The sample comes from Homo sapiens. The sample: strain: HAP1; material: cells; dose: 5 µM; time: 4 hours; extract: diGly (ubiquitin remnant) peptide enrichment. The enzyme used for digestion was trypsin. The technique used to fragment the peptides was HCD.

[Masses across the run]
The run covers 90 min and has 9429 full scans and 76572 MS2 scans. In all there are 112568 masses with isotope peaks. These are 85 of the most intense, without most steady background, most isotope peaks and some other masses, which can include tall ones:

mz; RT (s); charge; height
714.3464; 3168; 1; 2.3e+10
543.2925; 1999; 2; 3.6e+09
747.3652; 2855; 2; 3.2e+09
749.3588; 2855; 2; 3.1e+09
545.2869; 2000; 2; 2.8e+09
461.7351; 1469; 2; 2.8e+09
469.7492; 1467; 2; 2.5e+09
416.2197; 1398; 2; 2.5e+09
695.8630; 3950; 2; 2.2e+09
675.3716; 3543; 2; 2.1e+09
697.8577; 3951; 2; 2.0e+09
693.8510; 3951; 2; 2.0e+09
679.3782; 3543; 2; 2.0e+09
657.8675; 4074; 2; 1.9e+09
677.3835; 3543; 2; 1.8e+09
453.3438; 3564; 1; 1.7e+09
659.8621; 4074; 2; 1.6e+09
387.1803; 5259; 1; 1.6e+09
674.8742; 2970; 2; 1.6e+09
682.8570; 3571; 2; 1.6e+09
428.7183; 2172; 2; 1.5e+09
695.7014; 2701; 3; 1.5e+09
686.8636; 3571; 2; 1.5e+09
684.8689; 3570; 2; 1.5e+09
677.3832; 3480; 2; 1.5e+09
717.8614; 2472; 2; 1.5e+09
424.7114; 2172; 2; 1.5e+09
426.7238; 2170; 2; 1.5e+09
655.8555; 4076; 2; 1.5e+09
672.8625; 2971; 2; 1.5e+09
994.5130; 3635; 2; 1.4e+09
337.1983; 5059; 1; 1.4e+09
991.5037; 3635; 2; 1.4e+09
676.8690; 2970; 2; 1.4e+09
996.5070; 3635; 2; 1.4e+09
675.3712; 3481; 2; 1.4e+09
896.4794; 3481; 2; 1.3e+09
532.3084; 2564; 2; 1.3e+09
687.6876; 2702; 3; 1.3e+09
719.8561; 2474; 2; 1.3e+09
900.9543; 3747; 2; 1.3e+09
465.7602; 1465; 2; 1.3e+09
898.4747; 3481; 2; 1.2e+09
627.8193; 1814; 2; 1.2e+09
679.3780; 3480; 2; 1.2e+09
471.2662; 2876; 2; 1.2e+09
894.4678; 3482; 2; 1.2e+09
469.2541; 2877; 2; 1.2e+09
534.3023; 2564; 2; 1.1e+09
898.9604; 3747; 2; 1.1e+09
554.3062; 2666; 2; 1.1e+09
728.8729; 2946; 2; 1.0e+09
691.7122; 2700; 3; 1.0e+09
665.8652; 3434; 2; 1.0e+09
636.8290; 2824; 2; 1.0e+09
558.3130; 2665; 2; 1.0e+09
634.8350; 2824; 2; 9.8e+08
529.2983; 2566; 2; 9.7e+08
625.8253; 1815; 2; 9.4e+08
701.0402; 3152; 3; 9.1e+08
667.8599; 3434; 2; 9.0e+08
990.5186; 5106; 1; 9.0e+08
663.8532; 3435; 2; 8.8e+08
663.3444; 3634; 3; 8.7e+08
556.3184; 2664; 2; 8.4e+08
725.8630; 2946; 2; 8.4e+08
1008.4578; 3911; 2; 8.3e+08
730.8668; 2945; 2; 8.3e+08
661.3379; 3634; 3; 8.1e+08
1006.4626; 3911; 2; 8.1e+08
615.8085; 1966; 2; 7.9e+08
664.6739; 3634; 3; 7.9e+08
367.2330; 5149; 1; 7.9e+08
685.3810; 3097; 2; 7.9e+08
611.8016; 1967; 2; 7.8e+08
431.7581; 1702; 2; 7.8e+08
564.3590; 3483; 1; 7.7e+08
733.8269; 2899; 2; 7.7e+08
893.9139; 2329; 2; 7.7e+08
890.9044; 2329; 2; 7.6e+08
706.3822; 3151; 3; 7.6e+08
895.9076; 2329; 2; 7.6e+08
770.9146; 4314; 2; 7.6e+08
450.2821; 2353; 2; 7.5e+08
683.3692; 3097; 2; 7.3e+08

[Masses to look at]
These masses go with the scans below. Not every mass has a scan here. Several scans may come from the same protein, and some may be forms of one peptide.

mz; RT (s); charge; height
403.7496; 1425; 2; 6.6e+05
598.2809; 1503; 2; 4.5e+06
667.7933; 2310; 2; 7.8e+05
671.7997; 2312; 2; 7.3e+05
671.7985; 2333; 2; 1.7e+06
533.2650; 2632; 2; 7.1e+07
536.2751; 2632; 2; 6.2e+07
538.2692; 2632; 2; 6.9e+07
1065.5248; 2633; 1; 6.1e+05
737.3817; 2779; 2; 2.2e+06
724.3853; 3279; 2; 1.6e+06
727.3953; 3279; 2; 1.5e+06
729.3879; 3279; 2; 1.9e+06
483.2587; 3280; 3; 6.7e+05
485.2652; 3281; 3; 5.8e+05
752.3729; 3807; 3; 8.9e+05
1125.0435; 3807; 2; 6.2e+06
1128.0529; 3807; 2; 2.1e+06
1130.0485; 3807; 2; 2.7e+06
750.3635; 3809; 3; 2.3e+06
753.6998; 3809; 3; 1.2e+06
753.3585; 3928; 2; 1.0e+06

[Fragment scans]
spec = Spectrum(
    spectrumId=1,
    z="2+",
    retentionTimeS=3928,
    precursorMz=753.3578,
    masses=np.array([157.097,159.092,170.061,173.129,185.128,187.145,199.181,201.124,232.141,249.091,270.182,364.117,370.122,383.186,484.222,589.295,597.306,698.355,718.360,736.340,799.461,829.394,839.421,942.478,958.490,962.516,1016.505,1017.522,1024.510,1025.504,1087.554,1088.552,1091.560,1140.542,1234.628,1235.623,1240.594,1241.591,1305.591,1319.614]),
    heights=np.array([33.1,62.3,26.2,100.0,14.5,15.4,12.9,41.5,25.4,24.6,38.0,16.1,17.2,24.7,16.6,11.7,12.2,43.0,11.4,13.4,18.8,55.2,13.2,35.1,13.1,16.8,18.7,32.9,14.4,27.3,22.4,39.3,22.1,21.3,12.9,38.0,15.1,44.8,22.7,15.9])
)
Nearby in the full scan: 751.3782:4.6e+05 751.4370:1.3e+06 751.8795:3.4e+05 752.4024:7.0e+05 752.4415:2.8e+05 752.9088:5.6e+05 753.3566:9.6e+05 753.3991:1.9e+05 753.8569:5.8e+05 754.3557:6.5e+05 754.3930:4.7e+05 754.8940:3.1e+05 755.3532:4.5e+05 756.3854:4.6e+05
Peak identities: 173.13 a2, 829.39 y6, 1241.59 y10-CH4SO, 698.36 y5, 201.12 b2, 942.48 y7, 1305.59 y10, 1140.54 y9-CH4SO, 484.22 y3, 364.12 int(TDM[+15.9949]), 185.13 y1, 958.49 b9-CH4SO, 597.31 y4
Likeliest peptide: TVTDM[+15.9949]LMTIC[+125.0477]AR[+10.0083] (90%)

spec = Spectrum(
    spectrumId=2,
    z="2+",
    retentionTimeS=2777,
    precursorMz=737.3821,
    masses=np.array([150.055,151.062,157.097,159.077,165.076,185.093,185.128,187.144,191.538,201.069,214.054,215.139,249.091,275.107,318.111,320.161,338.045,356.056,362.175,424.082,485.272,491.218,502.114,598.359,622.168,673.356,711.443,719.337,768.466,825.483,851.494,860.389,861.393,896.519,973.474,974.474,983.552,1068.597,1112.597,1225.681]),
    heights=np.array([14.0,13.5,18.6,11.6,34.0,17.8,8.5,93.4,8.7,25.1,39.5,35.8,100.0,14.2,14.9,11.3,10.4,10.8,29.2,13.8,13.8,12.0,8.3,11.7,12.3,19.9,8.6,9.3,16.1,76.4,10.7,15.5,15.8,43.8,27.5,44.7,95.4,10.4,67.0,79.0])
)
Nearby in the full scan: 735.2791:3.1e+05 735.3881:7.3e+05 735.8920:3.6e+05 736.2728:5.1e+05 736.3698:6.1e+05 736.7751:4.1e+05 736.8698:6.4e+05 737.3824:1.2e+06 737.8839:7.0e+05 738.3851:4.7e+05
Peak identities: 249.09 b2, 983.55 y10, 1225.68 y12, 825.48 y8, 1112.60 y11, 896.52 y9, 362.18 b3, 185.09 b2-CH4SO, 768.47 y7, 485.27 y4, 491.22 b4, 598.36 y5, 159.08 int(SA), 711.44 y6, 185.13 y1
Likeliest peptide: TM(ox)LESAGGLIQTAR(+10) (99%)

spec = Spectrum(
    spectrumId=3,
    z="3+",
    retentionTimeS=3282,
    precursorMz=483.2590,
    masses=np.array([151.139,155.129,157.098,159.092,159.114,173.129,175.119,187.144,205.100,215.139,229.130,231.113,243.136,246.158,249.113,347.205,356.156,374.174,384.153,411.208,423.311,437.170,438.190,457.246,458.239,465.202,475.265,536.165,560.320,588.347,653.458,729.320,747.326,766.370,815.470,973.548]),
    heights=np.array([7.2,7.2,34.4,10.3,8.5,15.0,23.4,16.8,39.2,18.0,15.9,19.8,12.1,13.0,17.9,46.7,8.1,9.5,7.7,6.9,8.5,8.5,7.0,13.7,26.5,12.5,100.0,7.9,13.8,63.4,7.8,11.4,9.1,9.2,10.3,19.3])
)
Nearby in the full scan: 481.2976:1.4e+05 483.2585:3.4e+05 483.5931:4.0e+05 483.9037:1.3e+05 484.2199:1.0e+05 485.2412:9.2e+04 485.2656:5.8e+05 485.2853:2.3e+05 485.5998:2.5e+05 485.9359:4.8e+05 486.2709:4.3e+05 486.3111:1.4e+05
Peak identities: 475.27 y4, 588.35 y5, 347.21 y3, 205.10 a2, 458.24 y4-NH3, 175.12 y1, 973.55 y10, 215.14 int(LE-CO), 229.13 y2-NH3, 246.16 y2, 243.14 int(LE), 729.32 b8-H2O, 815.47 y8, 374.17 int(MLE), 747.33 b8
Likeliest peptide: TMLESAGGLIQTAR (99%)

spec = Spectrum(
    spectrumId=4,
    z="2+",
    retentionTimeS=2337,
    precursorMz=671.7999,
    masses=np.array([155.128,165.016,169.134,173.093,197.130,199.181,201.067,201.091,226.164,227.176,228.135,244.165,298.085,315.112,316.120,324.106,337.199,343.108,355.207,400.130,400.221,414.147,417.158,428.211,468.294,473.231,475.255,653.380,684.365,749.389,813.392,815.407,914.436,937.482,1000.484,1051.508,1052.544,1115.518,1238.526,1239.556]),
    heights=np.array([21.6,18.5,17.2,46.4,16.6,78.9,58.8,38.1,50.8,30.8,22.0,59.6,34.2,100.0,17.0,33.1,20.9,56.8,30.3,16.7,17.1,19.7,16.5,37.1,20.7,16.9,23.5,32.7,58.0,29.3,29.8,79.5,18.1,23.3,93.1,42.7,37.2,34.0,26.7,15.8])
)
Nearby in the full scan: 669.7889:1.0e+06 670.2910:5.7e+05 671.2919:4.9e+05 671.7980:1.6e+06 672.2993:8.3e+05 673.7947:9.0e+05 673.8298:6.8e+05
Peak identities: 315.11 a2, 1000.48 y9, 815.41 y7, 684.37 y6, 343.11 b2, 226.16 y2, 355.21 y3, 155.13 y1, 337.20 y3-H2O, 468.29 y4, 414.15 int(C[+125.0477]GQ), 400.13 b3
Likeliest peptide: NC[+125.0477]GQMSEIEAK[+8.0142] (90%)

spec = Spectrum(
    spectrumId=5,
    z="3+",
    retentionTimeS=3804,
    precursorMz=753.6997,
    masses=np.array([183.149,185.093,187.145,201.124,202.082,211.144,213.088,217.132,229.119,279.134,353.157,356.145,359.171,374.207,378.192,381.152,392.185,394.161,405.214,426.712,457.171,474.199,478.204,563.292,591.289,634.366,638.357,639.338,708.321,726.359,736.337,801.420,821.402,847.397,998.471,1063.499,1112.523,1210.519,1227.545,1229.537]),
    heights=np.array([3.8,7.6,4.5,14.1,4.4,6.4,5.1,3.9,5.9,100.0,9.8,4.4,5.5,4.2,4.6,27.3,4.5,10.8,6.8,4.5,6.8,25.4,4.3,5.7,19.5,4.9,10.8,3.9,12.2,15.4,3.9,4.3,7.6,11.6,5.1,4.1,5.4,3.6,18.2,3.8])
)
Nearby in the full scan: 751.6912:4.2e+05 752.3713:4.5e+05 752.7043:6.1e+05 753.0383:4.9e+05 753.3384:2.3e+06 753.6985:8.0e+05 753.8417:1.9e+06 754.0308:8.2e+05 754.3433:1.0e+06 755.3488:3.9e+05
Peak identities: 708.32 y6, 821.40 y7, 405.21 y3, 202.08 b2, 1063.50 y9
Likeliest peptide: SNTSPEELGPLANQLTSDYGR(+10) (85%)

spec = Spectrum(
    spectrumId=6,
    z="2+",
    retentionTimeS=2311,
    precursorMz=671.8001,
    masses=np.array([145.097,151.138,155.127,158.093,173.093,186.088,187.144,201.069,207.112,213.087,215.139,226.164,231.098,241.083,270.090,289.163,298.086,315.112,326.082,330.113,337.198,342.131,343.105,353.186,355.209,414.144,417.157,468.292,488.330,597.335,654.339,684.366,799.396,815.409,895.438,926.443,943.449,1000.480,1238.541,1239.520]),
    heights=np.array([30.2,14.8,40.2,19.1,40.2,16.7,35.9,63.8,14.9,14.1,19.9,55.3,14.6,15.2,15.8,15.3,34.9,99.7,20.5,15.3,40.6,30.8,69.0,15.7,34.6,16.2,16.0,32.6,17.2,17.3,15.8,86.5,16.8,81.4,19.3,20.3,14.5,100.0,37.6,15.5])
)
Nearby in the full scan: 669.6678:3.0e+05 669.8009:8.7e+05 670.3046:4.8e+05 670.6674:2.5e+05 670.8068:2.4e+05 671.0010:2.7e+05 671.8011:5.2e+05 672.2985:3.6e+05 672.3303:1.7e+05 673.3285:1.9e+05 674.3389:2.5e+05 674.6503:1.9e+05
Same precursor as scan 4 and at about the same time. The peaks in common include that scan's b2, y1, y2, y3, y4, y6, y7 and y9.
Peak identities: 1000.48 y9, 315.11 a2, 684.37 y6, 815.41 y7, 343.11 b2, 226.16 y2, 337.20 y3-H2O, 155.13 y1, 355.21 y3, 468.29 y4, 326.08 b2-NH3, 926.44 y8-NH3, 158.09 int(GQ-CO), 597.34 y5, 186.09 int(GQ), 414.14 int(C[+125.0477]GQ), 943.45 y8
Likeliest peptide: NC[+125.0477]GQMSEIEAK[+8.0142] (90%)

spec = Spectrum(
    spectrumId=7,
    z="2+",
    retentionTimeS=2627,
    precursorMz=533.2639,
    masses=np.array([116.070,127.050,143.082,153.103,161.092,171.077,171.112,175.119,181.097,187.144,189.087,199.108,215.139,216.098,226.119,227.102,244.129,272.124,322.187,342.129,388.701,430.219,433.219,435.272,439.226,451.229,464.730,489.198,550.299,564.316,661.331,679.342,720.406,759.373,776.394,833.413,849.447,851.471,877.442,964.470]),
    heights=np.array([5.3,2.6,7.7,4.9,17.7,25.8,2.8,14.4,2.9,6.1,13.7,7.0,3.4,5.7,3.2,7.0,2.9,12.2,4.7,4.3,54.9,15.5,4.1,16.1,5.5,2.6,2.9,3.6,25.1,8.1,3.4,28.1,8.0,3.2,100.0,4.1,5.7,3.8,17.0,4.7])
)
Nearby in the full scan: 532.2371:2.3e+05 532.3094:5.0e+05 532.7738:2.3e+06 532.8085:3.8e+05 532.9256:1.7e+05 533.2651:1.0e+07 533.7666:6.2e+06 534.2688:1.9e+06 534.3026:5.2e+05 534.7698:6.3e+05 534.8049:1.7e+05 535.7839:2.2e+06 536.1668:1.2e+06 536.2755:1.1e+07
Peak identities: 776.39 y6, 388.70 y6++, 679.34 y5, 171.08 b2-H2O, 550.30 y4, 161.09 a2, 877.44 y7, 435.27 y3, 430.22 y7-H2O++, 175.12 y1, 189.09 b2, 272.12 b3-H2O, 199.11 int(TP), 227.10 int(PE), 439.23 y7++, 964.47 y8, 342.13 int(PED), 489.20 int(PEDF), 661.33 y5-H2O, 759.37 y6-NH3, 181.10 int(TP-H2O), 171.11 int(TP-CO)
Likeliest peptide: TSTPEDFIR (99%)
Probably co-isolated: TNEGVIEFR/2 at m/z 532.77, with 216.10 b2, 322.19 y2, 451.23 y3, 564.32 y4, 720.41 y6, 849.45 y7

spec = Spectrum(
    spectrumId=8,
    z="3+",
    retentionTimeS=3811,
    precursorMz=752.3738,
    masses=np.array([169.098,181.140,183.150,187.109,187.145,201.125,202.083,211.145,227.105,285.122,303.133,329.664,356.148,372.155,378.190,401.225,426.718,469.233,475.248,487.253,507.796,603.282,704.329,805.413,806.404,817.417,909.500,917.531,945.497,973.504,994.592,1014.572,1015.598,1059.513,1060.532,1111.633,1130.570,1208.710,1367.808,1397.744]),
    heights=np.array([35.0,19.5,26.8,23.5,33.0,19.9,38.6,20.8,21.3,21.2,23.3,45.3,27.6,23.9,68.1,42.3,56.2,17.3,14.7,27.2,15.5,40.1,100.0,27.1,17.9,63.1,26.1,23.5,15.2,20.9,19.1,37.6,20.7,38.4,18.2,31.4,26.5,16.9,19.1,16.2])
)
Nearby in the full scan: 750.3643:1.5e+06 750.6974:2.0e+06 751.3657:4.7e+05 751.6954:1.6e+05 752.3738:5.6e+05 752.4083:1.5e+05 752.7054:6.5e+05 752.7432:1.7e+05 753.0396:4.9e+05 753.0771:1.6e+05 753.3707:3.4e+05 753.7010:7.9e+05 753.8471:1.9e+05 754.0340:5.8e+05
Relative to scan 5, the neutral mass is about 3.98 Da lighter. Shared peaks include that scan's b2. Moved by the same mass: that scan's y6 to 704.33, y7 to 817.42, y9 to 1059.51.
Peak identities: 704.33 y6, 817.42 y7, 401.23 y3, 603.28 y5, 202.08 b2, 1059.51 y9, 356.15 int(PEE), 1130.57 y10, 372.16 b4-H2O, 303.13 b3, 285.12 b3-H2O, 181.14 y1, 469.23 int(PEEL)
Likeliest peptide: SNTSPEELGPLANQLTSDYGR(+6) (90%)

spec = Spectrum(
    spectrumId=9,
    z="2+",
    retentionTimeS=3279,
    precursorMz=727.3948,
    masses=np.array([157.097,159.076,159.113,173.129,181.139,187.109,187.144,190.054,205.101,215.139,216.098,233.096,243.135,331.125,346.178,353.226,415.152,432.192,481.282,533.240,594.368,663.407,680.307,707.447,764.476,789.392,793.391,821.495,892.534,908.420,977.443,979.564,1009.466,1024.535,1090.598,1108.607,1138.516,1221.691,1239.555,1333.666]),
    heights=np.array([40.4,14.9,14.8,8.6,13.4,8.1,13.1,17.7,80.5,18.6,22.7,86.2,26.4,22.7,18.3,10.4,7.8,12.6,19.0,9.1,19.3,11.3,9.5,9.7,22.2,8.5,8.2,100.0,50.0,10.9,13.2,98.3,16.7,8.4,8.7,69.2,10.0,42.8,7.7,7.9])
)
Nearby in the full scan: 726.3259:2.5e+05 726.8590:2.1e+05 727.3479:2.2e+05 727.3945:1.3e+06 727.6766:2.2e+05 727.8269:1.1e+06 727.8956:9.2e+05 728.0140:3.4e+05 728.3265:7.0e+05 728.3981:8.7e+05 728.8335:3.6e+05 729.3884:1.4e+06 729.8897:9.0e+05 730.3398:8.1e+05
Against scan 3, the neutral mass is about 6.02 Da heavier. Shifted by that mass: scan 3's y1 to 181.14, y3 to 353.23, y4 to 481.28, y5 to 594.37, y8 to 821.50.
Peak identities: 821.50 y8, 979.56 y10, 233.10 b2, 205.10 a2, 1108.61 y11, 892.53 y9, 1221.69 y12, 243.14 int(LE), 216.10 int(SAG), 764.48 y7, 594.37 y5, 481.28 y4, 215.14 int(LE-CO), 346.18 b3, 159.08 int(SA), 181.14 y1, 353.23 y3, 707.45 y6, 1090.60 y11-H2O
Likeliest peptide: TMLESAGGLIQTAR(+6) (99%)

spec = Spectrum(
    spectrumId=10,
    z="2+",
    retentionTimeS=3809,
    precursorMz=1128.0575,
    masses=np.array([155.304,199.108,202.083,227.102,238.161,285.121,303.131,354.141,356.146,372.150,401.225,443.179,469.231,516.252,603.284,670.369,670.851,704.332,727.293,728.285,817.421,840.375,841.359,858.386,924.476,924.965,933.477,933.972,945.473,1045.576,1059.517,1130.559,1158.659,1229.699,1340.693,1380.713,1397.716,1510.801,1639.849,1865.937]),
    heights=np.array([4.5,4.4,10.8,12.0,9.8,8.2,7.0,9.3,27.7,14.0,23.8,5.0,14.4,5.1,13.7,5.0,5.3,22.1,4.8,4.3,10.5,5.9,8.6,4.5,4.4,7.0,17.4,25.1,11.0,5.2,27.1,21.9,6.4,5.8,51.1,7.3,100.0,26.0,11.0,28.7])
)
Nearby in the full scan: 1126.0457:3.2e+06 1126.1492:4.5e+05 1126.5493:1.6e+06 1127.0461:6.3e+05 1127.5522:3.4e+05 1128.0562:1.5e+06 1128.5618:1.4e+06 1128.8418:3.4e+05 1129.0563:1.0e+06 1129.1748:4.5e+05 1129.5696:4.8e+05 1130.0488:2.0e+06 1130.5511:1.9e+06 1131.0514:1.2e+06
The same neutral mass as scan 8, in a different charge state and at about the same time. Recurring here: that scan's b2, b3, y3, y5, y6, y7, y9 and y10.
Peak identities: 1397.72 y13, 1340.69 y12, 1865.94 y17, 356.15 int(PEE), 1059.52 y9, 1510.80 y14, 933.97 y17++ 13C, 401.23 y3, 704.33 y6, 1130.56 y10, 933.48 y17++, 469.23 int(PEEL), 372.15 b4-H2O, 603.28 y5, 227.10 int(PE), 945.47 y8, 1639.85 y15, 202.08 b2, 817.42 y7, 238.16 y2, 841.36 b8-NH3, 285.12 b3-H2O, 303.13 b3, 924.97 y17-NH3++, 840.38 b8-H2O, 670.85 y12++, 516.25 y4, 443.18 int(SPEE), 727.29 b7-H2O, 858.39 b8, 199.11 int(PE-CO)
Likeliest peptide: SNTSPEELGPLANQLTSDYGR(+6) (90%)

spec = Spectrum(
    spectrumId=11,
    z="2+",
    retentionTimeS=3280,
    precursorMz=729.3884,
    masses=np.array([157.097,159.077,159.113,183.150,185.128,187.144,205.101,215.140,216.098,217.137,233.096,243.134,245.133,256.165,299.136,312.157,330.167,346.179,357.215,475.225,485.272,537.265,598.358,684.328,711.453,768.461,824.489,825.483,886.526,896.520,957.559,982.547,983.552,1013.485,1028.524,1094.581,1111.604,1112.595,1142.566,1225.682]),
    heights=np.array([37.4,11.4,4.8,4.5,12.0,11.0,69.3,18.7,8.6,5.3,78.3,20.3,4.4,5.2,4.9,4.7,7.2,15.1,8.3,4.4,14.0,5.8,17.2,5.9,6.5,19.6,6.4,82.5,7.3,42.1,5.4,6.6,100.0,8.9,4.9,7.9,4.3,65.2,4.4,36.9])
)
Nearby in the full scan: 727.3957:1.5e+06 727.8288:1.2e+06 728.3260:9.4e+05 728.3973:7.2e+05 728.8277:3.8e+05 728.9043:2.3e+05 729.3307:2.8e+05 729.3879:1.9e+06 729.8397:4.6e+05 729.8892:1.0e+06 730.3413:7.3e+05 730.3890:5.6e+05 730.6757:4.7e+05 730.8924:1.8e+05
Against scan 3, this peptide measures about 10.01 Da heavier. Moved by the same mass: scan 3's y1 to 185.13, y2 to 256.17, y3 to 357.22, y4 to 485.27, y5 to 598.36.
Peak identities: 983.55 y10, 825.48 y8, 233.10 b2, 205.10 a2, 1112.60 y11, 896.52 y9, 1225.68 y12, 243.13 int(LE), 768.46 y7, 215.14 int(LE-CO), 598.36 y5, 346.18 b3, 485.27 y4, 185.13 y1, 159.08 int(SA), 216.10 int(SAG), 357.22 y3, 1094.58 y11-H2O, 330.17 int(LES), 217.14 int(ML-CO), 256.17 y2, 312.16 int(LES-H2O), 245.13 int(ML), 475.23 b4
Likeliest peptide: TMLESAGGLIQTAR(+10) (99%)

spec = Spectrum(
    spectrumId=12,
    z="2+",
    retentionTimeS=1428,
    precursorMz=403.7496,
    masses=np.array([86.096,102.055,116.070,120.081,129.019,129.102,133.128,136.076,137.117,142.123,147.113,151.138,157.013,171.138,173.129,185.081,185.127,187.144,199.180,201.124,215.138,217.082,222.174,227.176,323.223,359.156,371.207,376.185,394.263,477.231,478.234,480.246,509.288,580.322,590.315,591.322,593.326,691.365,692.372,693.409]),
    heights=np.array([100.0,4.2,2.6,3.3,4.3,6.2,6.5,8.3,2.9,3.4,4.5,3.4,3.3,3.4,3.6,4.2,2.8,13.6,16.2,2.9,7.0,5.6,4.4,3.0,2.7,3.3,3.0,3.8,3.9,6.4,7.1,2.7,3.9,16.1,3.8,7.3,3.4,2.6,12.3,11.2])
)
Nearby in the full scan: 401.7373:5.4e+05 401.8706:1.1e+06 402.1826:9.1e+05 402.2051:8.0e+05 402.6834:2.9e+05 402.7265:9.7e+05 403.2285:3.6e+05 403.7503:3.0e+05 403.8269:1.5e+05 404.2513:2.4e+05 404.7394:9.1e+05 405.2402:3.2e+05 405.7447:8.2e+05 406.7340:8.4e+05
Peak identities: 86.10 imm(L/I), 199.18 a2, 580.32 y6, 693.41 y7, 133.13 y1-H2O, 222.17 y2, 394.26 y4, 509.29 y5, 151.14 y1, 359.16 int(ADAT), 227.18 b2, 323.22 y3
Likeliest peptide: ILADATAK(+4) (99%)

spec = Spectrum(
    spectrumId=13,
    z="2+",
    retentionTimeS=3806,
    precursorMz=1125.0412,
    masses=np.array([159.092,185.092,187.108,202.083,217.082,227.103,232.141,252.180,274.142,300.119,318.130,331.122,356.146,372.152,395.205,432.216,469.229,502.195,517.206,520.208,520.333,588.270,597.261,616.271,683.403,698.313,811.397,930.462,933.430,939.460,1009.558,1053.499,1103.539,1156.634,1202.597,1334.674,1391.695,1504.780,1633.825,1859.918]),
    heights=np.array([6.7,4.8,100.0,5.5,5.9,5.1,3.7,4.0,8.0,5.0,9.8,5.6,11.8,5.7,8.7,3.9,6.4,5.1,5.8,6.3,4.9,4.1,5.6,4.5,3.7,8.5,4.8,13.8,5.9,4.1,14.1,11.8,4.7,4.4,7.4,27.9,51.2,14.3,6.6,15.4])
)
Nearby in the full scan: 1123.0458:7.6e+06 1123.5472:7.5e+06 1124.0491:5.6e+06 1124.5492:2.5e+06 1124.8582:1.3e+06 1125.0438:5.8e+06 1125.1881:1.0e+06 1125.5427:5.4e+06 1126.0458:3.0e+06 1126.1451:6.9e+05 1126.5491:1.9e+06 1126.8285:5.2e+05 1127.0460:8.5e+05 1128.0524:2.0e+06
Compared with scan 8, this peptide measures about 6.03 Da lighter. The peaks in common include that scan's b2. Shifted by that mass: that scan's y5 to 597.26, y6 to 698.31, y7 to 811.40, y9 to 1053.50.
Peak identities: 1391.70 y13, 1334.67 y12, 1859.92 y17, 1504.78 y14, 930.46 y17++, 356.15 int(PEE), 1053.50 y9, 395.21 y3, 698.31 y6, 1633.83 y15, 469.23 int(PEEL), 372.15 b4-H2O, 597.26 y5, 202.08 b2, 227.10 int(PE), 811.40 y7, 185.09 int(SP), 939.46 y8, 232.14 y2
Likeliest peptide: SNTSPEELGPLANQLTSDYGR (99%)

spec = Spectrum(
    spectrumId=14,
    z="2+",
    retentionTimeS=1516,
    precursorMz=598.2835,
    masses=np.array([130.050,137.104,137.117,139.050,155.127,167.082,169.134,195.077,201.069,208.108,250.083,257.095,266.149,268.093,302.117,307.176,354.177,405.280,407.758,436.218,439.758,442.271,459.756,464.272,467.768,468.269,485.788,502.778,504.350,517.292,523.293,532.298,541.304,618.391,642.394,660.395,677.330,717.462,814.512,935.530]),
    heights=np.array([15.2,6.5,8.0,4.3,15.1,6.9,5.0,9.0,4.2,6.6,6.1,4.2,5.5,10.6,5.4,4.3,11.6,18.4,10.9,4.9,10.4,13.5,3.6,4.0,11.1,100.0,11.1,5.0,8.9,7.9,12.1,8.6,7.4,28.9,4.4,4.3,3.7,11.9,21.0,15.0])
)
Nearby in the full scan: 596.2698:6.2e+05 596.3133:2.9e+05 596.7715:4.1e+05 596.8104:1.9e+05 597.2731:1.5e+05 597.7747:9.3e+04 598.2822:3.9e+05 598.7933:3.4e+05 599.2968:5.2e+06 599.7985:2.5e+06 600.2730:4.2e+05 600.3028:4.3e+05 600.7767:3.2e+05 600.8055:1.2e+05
Peak identities: 302.12 a2, 201.07 a1
Likeliest peptide: C[+125.0477]TQDLGNSTK[+4.0251] (50%)

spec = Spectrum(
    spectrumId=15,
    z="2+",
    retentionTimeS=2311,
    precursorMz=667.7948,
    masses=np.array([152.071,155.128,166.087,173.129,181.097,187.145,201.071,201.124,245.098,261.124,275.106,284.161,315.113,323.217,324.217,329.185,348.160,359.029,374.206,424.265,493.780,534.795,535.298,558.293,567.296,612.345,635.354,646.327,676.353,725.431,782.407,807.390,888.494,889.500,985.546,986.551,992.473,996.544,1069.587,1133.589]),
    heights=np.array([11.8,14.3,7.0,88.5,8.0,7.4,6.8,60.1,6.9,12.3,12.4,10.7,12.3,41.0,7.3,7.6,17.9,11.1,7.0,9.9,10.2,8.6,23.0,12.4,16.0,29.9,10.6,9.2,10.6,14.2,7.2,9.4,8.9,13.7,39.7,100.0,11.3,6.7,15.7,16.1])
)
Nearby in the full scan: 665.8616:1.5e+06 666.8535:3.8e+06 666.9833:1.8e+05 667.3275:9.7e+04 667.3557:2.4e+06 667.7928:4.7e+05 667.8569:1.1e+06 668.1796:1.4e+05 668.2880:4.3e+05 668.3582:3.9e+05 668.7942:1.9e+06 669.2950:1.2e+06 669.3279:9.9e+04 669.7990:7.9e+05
Relative to scan 4, this peptide measures about 8.01 Da lighter. Shifted by that mass: that scan's y6 to 676.35, y7 to 807.39, y9 to 992.47.
Peak identities: 201.12 y2-NH3, 315.11 a2, 992.47 y9, 676.35 y6, 807.39 y7, 329.19 y3-H2O
Likeliest peptide: NC[+125.0477]GQMSEIEAK (90%)

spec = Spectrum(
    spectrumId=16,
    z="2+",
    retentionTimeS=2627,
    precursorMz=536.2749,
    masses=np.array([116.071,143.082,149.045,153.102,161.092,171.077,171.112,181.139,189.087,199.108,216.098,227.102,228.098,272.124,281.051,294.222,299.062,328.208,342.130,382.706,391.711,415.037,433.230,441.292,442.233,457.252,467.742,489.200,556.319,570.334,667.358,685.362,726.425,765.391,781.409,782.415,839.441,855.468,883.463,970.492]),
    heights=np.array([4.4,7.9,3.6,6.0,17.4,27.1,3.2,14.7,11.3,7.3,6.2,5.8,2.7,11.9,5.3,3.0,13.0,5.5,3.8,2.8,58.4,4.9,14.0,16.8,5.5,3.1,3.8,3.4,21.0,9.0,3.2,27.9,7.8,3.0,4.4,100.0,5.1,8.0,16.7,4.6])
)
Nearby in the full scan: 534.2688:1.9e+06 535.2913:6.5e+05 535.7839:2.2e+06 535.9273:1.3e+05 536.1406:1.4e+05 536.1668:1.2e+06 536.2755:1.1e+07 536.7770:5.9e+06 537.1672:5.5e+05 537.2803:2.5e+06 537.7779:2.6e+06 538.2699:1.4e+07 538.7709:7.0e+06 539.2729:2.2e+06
Against scan 7, the neutral mass is about 6.02 Da heavier. Recurring here: scan 7's b2. Moved by the same mass: that scan's y1 to 181.14, y3 to 441.29, y4 to 556.32, y5 to 685.36, y6 to 782.42.
Peak identities: 782.42 y6, 391.71 y6++, 685.36 y5, 171.08 b2-H2O, 556.32 y4, 161.09 a2, 441.29 y3, 883.46 y7, 181.14 y1, 433.23 y7-H2O++, 272.12 b3-H2O, 189.09 b2, 199.11 int(TP), 227.10 int(PE), 442.23 y7++, 970.49 y8, 342.13 int(PED), 489.20 int(PEDF), 667.36 y5-H2O, 171.11 int(TP-CO), 765.39 y6-NH3, 294.22 y2, 382.71 y6-H2O++
Likeliest peptide: TSTPEDFIR(+6) (99%)

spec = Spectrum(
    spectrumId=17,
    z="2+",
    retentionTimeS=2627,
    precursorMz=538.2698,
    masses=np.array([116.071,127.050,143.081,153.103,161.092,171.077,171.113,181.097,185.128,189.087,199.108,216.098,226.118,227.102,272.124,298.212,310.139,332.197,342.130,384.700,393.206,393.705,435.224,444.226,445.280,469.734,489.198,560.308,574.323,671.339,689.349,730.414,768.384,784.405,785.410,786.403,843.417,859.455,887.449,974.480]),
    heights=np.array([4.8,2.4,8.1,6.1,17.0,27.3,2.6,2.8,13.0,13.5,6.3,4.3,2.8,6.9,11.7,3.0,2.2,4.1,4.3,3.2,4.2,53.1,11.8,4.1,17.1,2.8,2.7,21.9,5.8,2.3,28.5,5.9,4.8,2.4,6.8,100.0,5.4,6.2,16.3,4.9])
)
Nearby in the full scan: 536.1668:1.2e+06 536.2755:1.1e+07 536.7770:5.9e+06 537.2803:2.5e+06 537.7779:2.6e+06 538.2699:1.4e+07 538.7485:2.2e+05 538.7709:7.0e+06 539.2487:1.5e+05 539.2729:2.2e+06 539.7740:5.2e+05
Relative to scan 7, the neutral mass is about 10.01 Da heavier. The peaks in common include that scan's b2. Shifted by that mass: that scan's y1 to 185.13, y3 to 445.28, y4 to 560.31, y5 to 689.35, y6 to 786.40.
Peak identities: 786.40 y6, 393.71 y6++, 689.35 y5, 171.08 b2-H2O, 560.31 y4, 445.28 y3, 161.09 a2, 887.45 y7, 189.09 b2, 185.13 y1, 435.22 y7-H2O++, 272.12 b3-H2O, 227.10 int(PE), 199.11 int(TP), 974.48 y8, 342.13 int(PED), 444.23 y7++, 384.70 y6-H2O++, 298.21 y2, 181.10 int(TP-H2O), 489.20 int(PEDF), 171.11 int(TP-CO), 671.34 y5-H2O
Likeliest peptide: TSTPEDFIR(+10) (99%)

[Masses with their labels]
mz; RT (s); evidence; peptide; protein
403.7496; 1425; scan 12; ILADATAK(+4); TLN1
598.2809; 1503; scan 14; C[+125.0477]TQDLGNSTK[+4.0251] (uncertain); TLN1, if the peptide is right
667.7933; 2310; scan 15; NC[+125.0477]GQMSEIEAK; TLN1
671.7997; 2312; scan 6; NC[+125.0477]GQMSEIEAK[+8.0142]; TLN1
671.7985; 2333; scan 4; NC[+125.0477]GQMSEIEAK[+8.0142]; TLN1
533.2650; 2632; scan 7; TSTPEDFIR; TLN1
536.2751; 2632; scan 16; TSTPEDFIR(+6); TLN1
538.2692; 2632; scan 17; TSTPEDFIR(+10); TLN1
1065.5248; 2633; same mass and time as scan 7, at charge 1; TSTPEDFIR; TLN1
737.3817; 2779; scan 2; TM(ox)LESAGGLIQTAR(+10); TLN1
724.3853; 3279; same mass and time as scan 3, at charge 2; TMLESAGGLIQTAR; TLN1
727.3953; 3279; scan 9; TMLESAGGLIQTAR(+6); TLN1
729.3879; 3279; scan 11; TMLESAGGLIQTAR(+10); TLN1
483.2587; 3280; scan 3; TMLESAGGLIQTAR; TLN1
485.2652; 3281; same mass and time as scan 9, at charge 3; TMLESAGGLIQTAR(+6); TLN1
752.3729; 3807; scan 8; SNTSPEELGPLANQLTSDYGR(+6); TLN1
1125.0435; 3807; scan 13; SNTSPEELGPLANQLTSDYGR; TLN1
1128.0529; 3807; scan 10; SNTSPEELGPLANQLTSDYGR(+6); TLN1
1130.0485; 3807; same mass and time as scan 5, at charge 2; SNTSPEELGPLANQLTSDYGR(+10); TLN1
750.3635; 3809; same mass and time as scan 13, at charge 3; SNTSPEELGPLANQLTSDYGR; TLN1
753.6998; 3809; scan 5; SNTSPEELGPLANQLTSDYGR(+10); TLN1
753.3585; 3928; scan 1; TVTDM[+15.9949]LMTIC[+125.0477]AR[+10.0083]; TLN1

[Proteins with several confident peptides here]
- Scans 1, 2, 3, 4, 5, 6, 7, 8, 9, 10, 11, 12, 13, 15, 16 and 17: 6 peptides of Talin-1 (TLN1, Q9Y490). These scans cover residues 107-118, 285-295, 862-869, 1605-1618, 1875-1895 and 2169-2177 of its 2541 residues. Scan 14 may belong here too.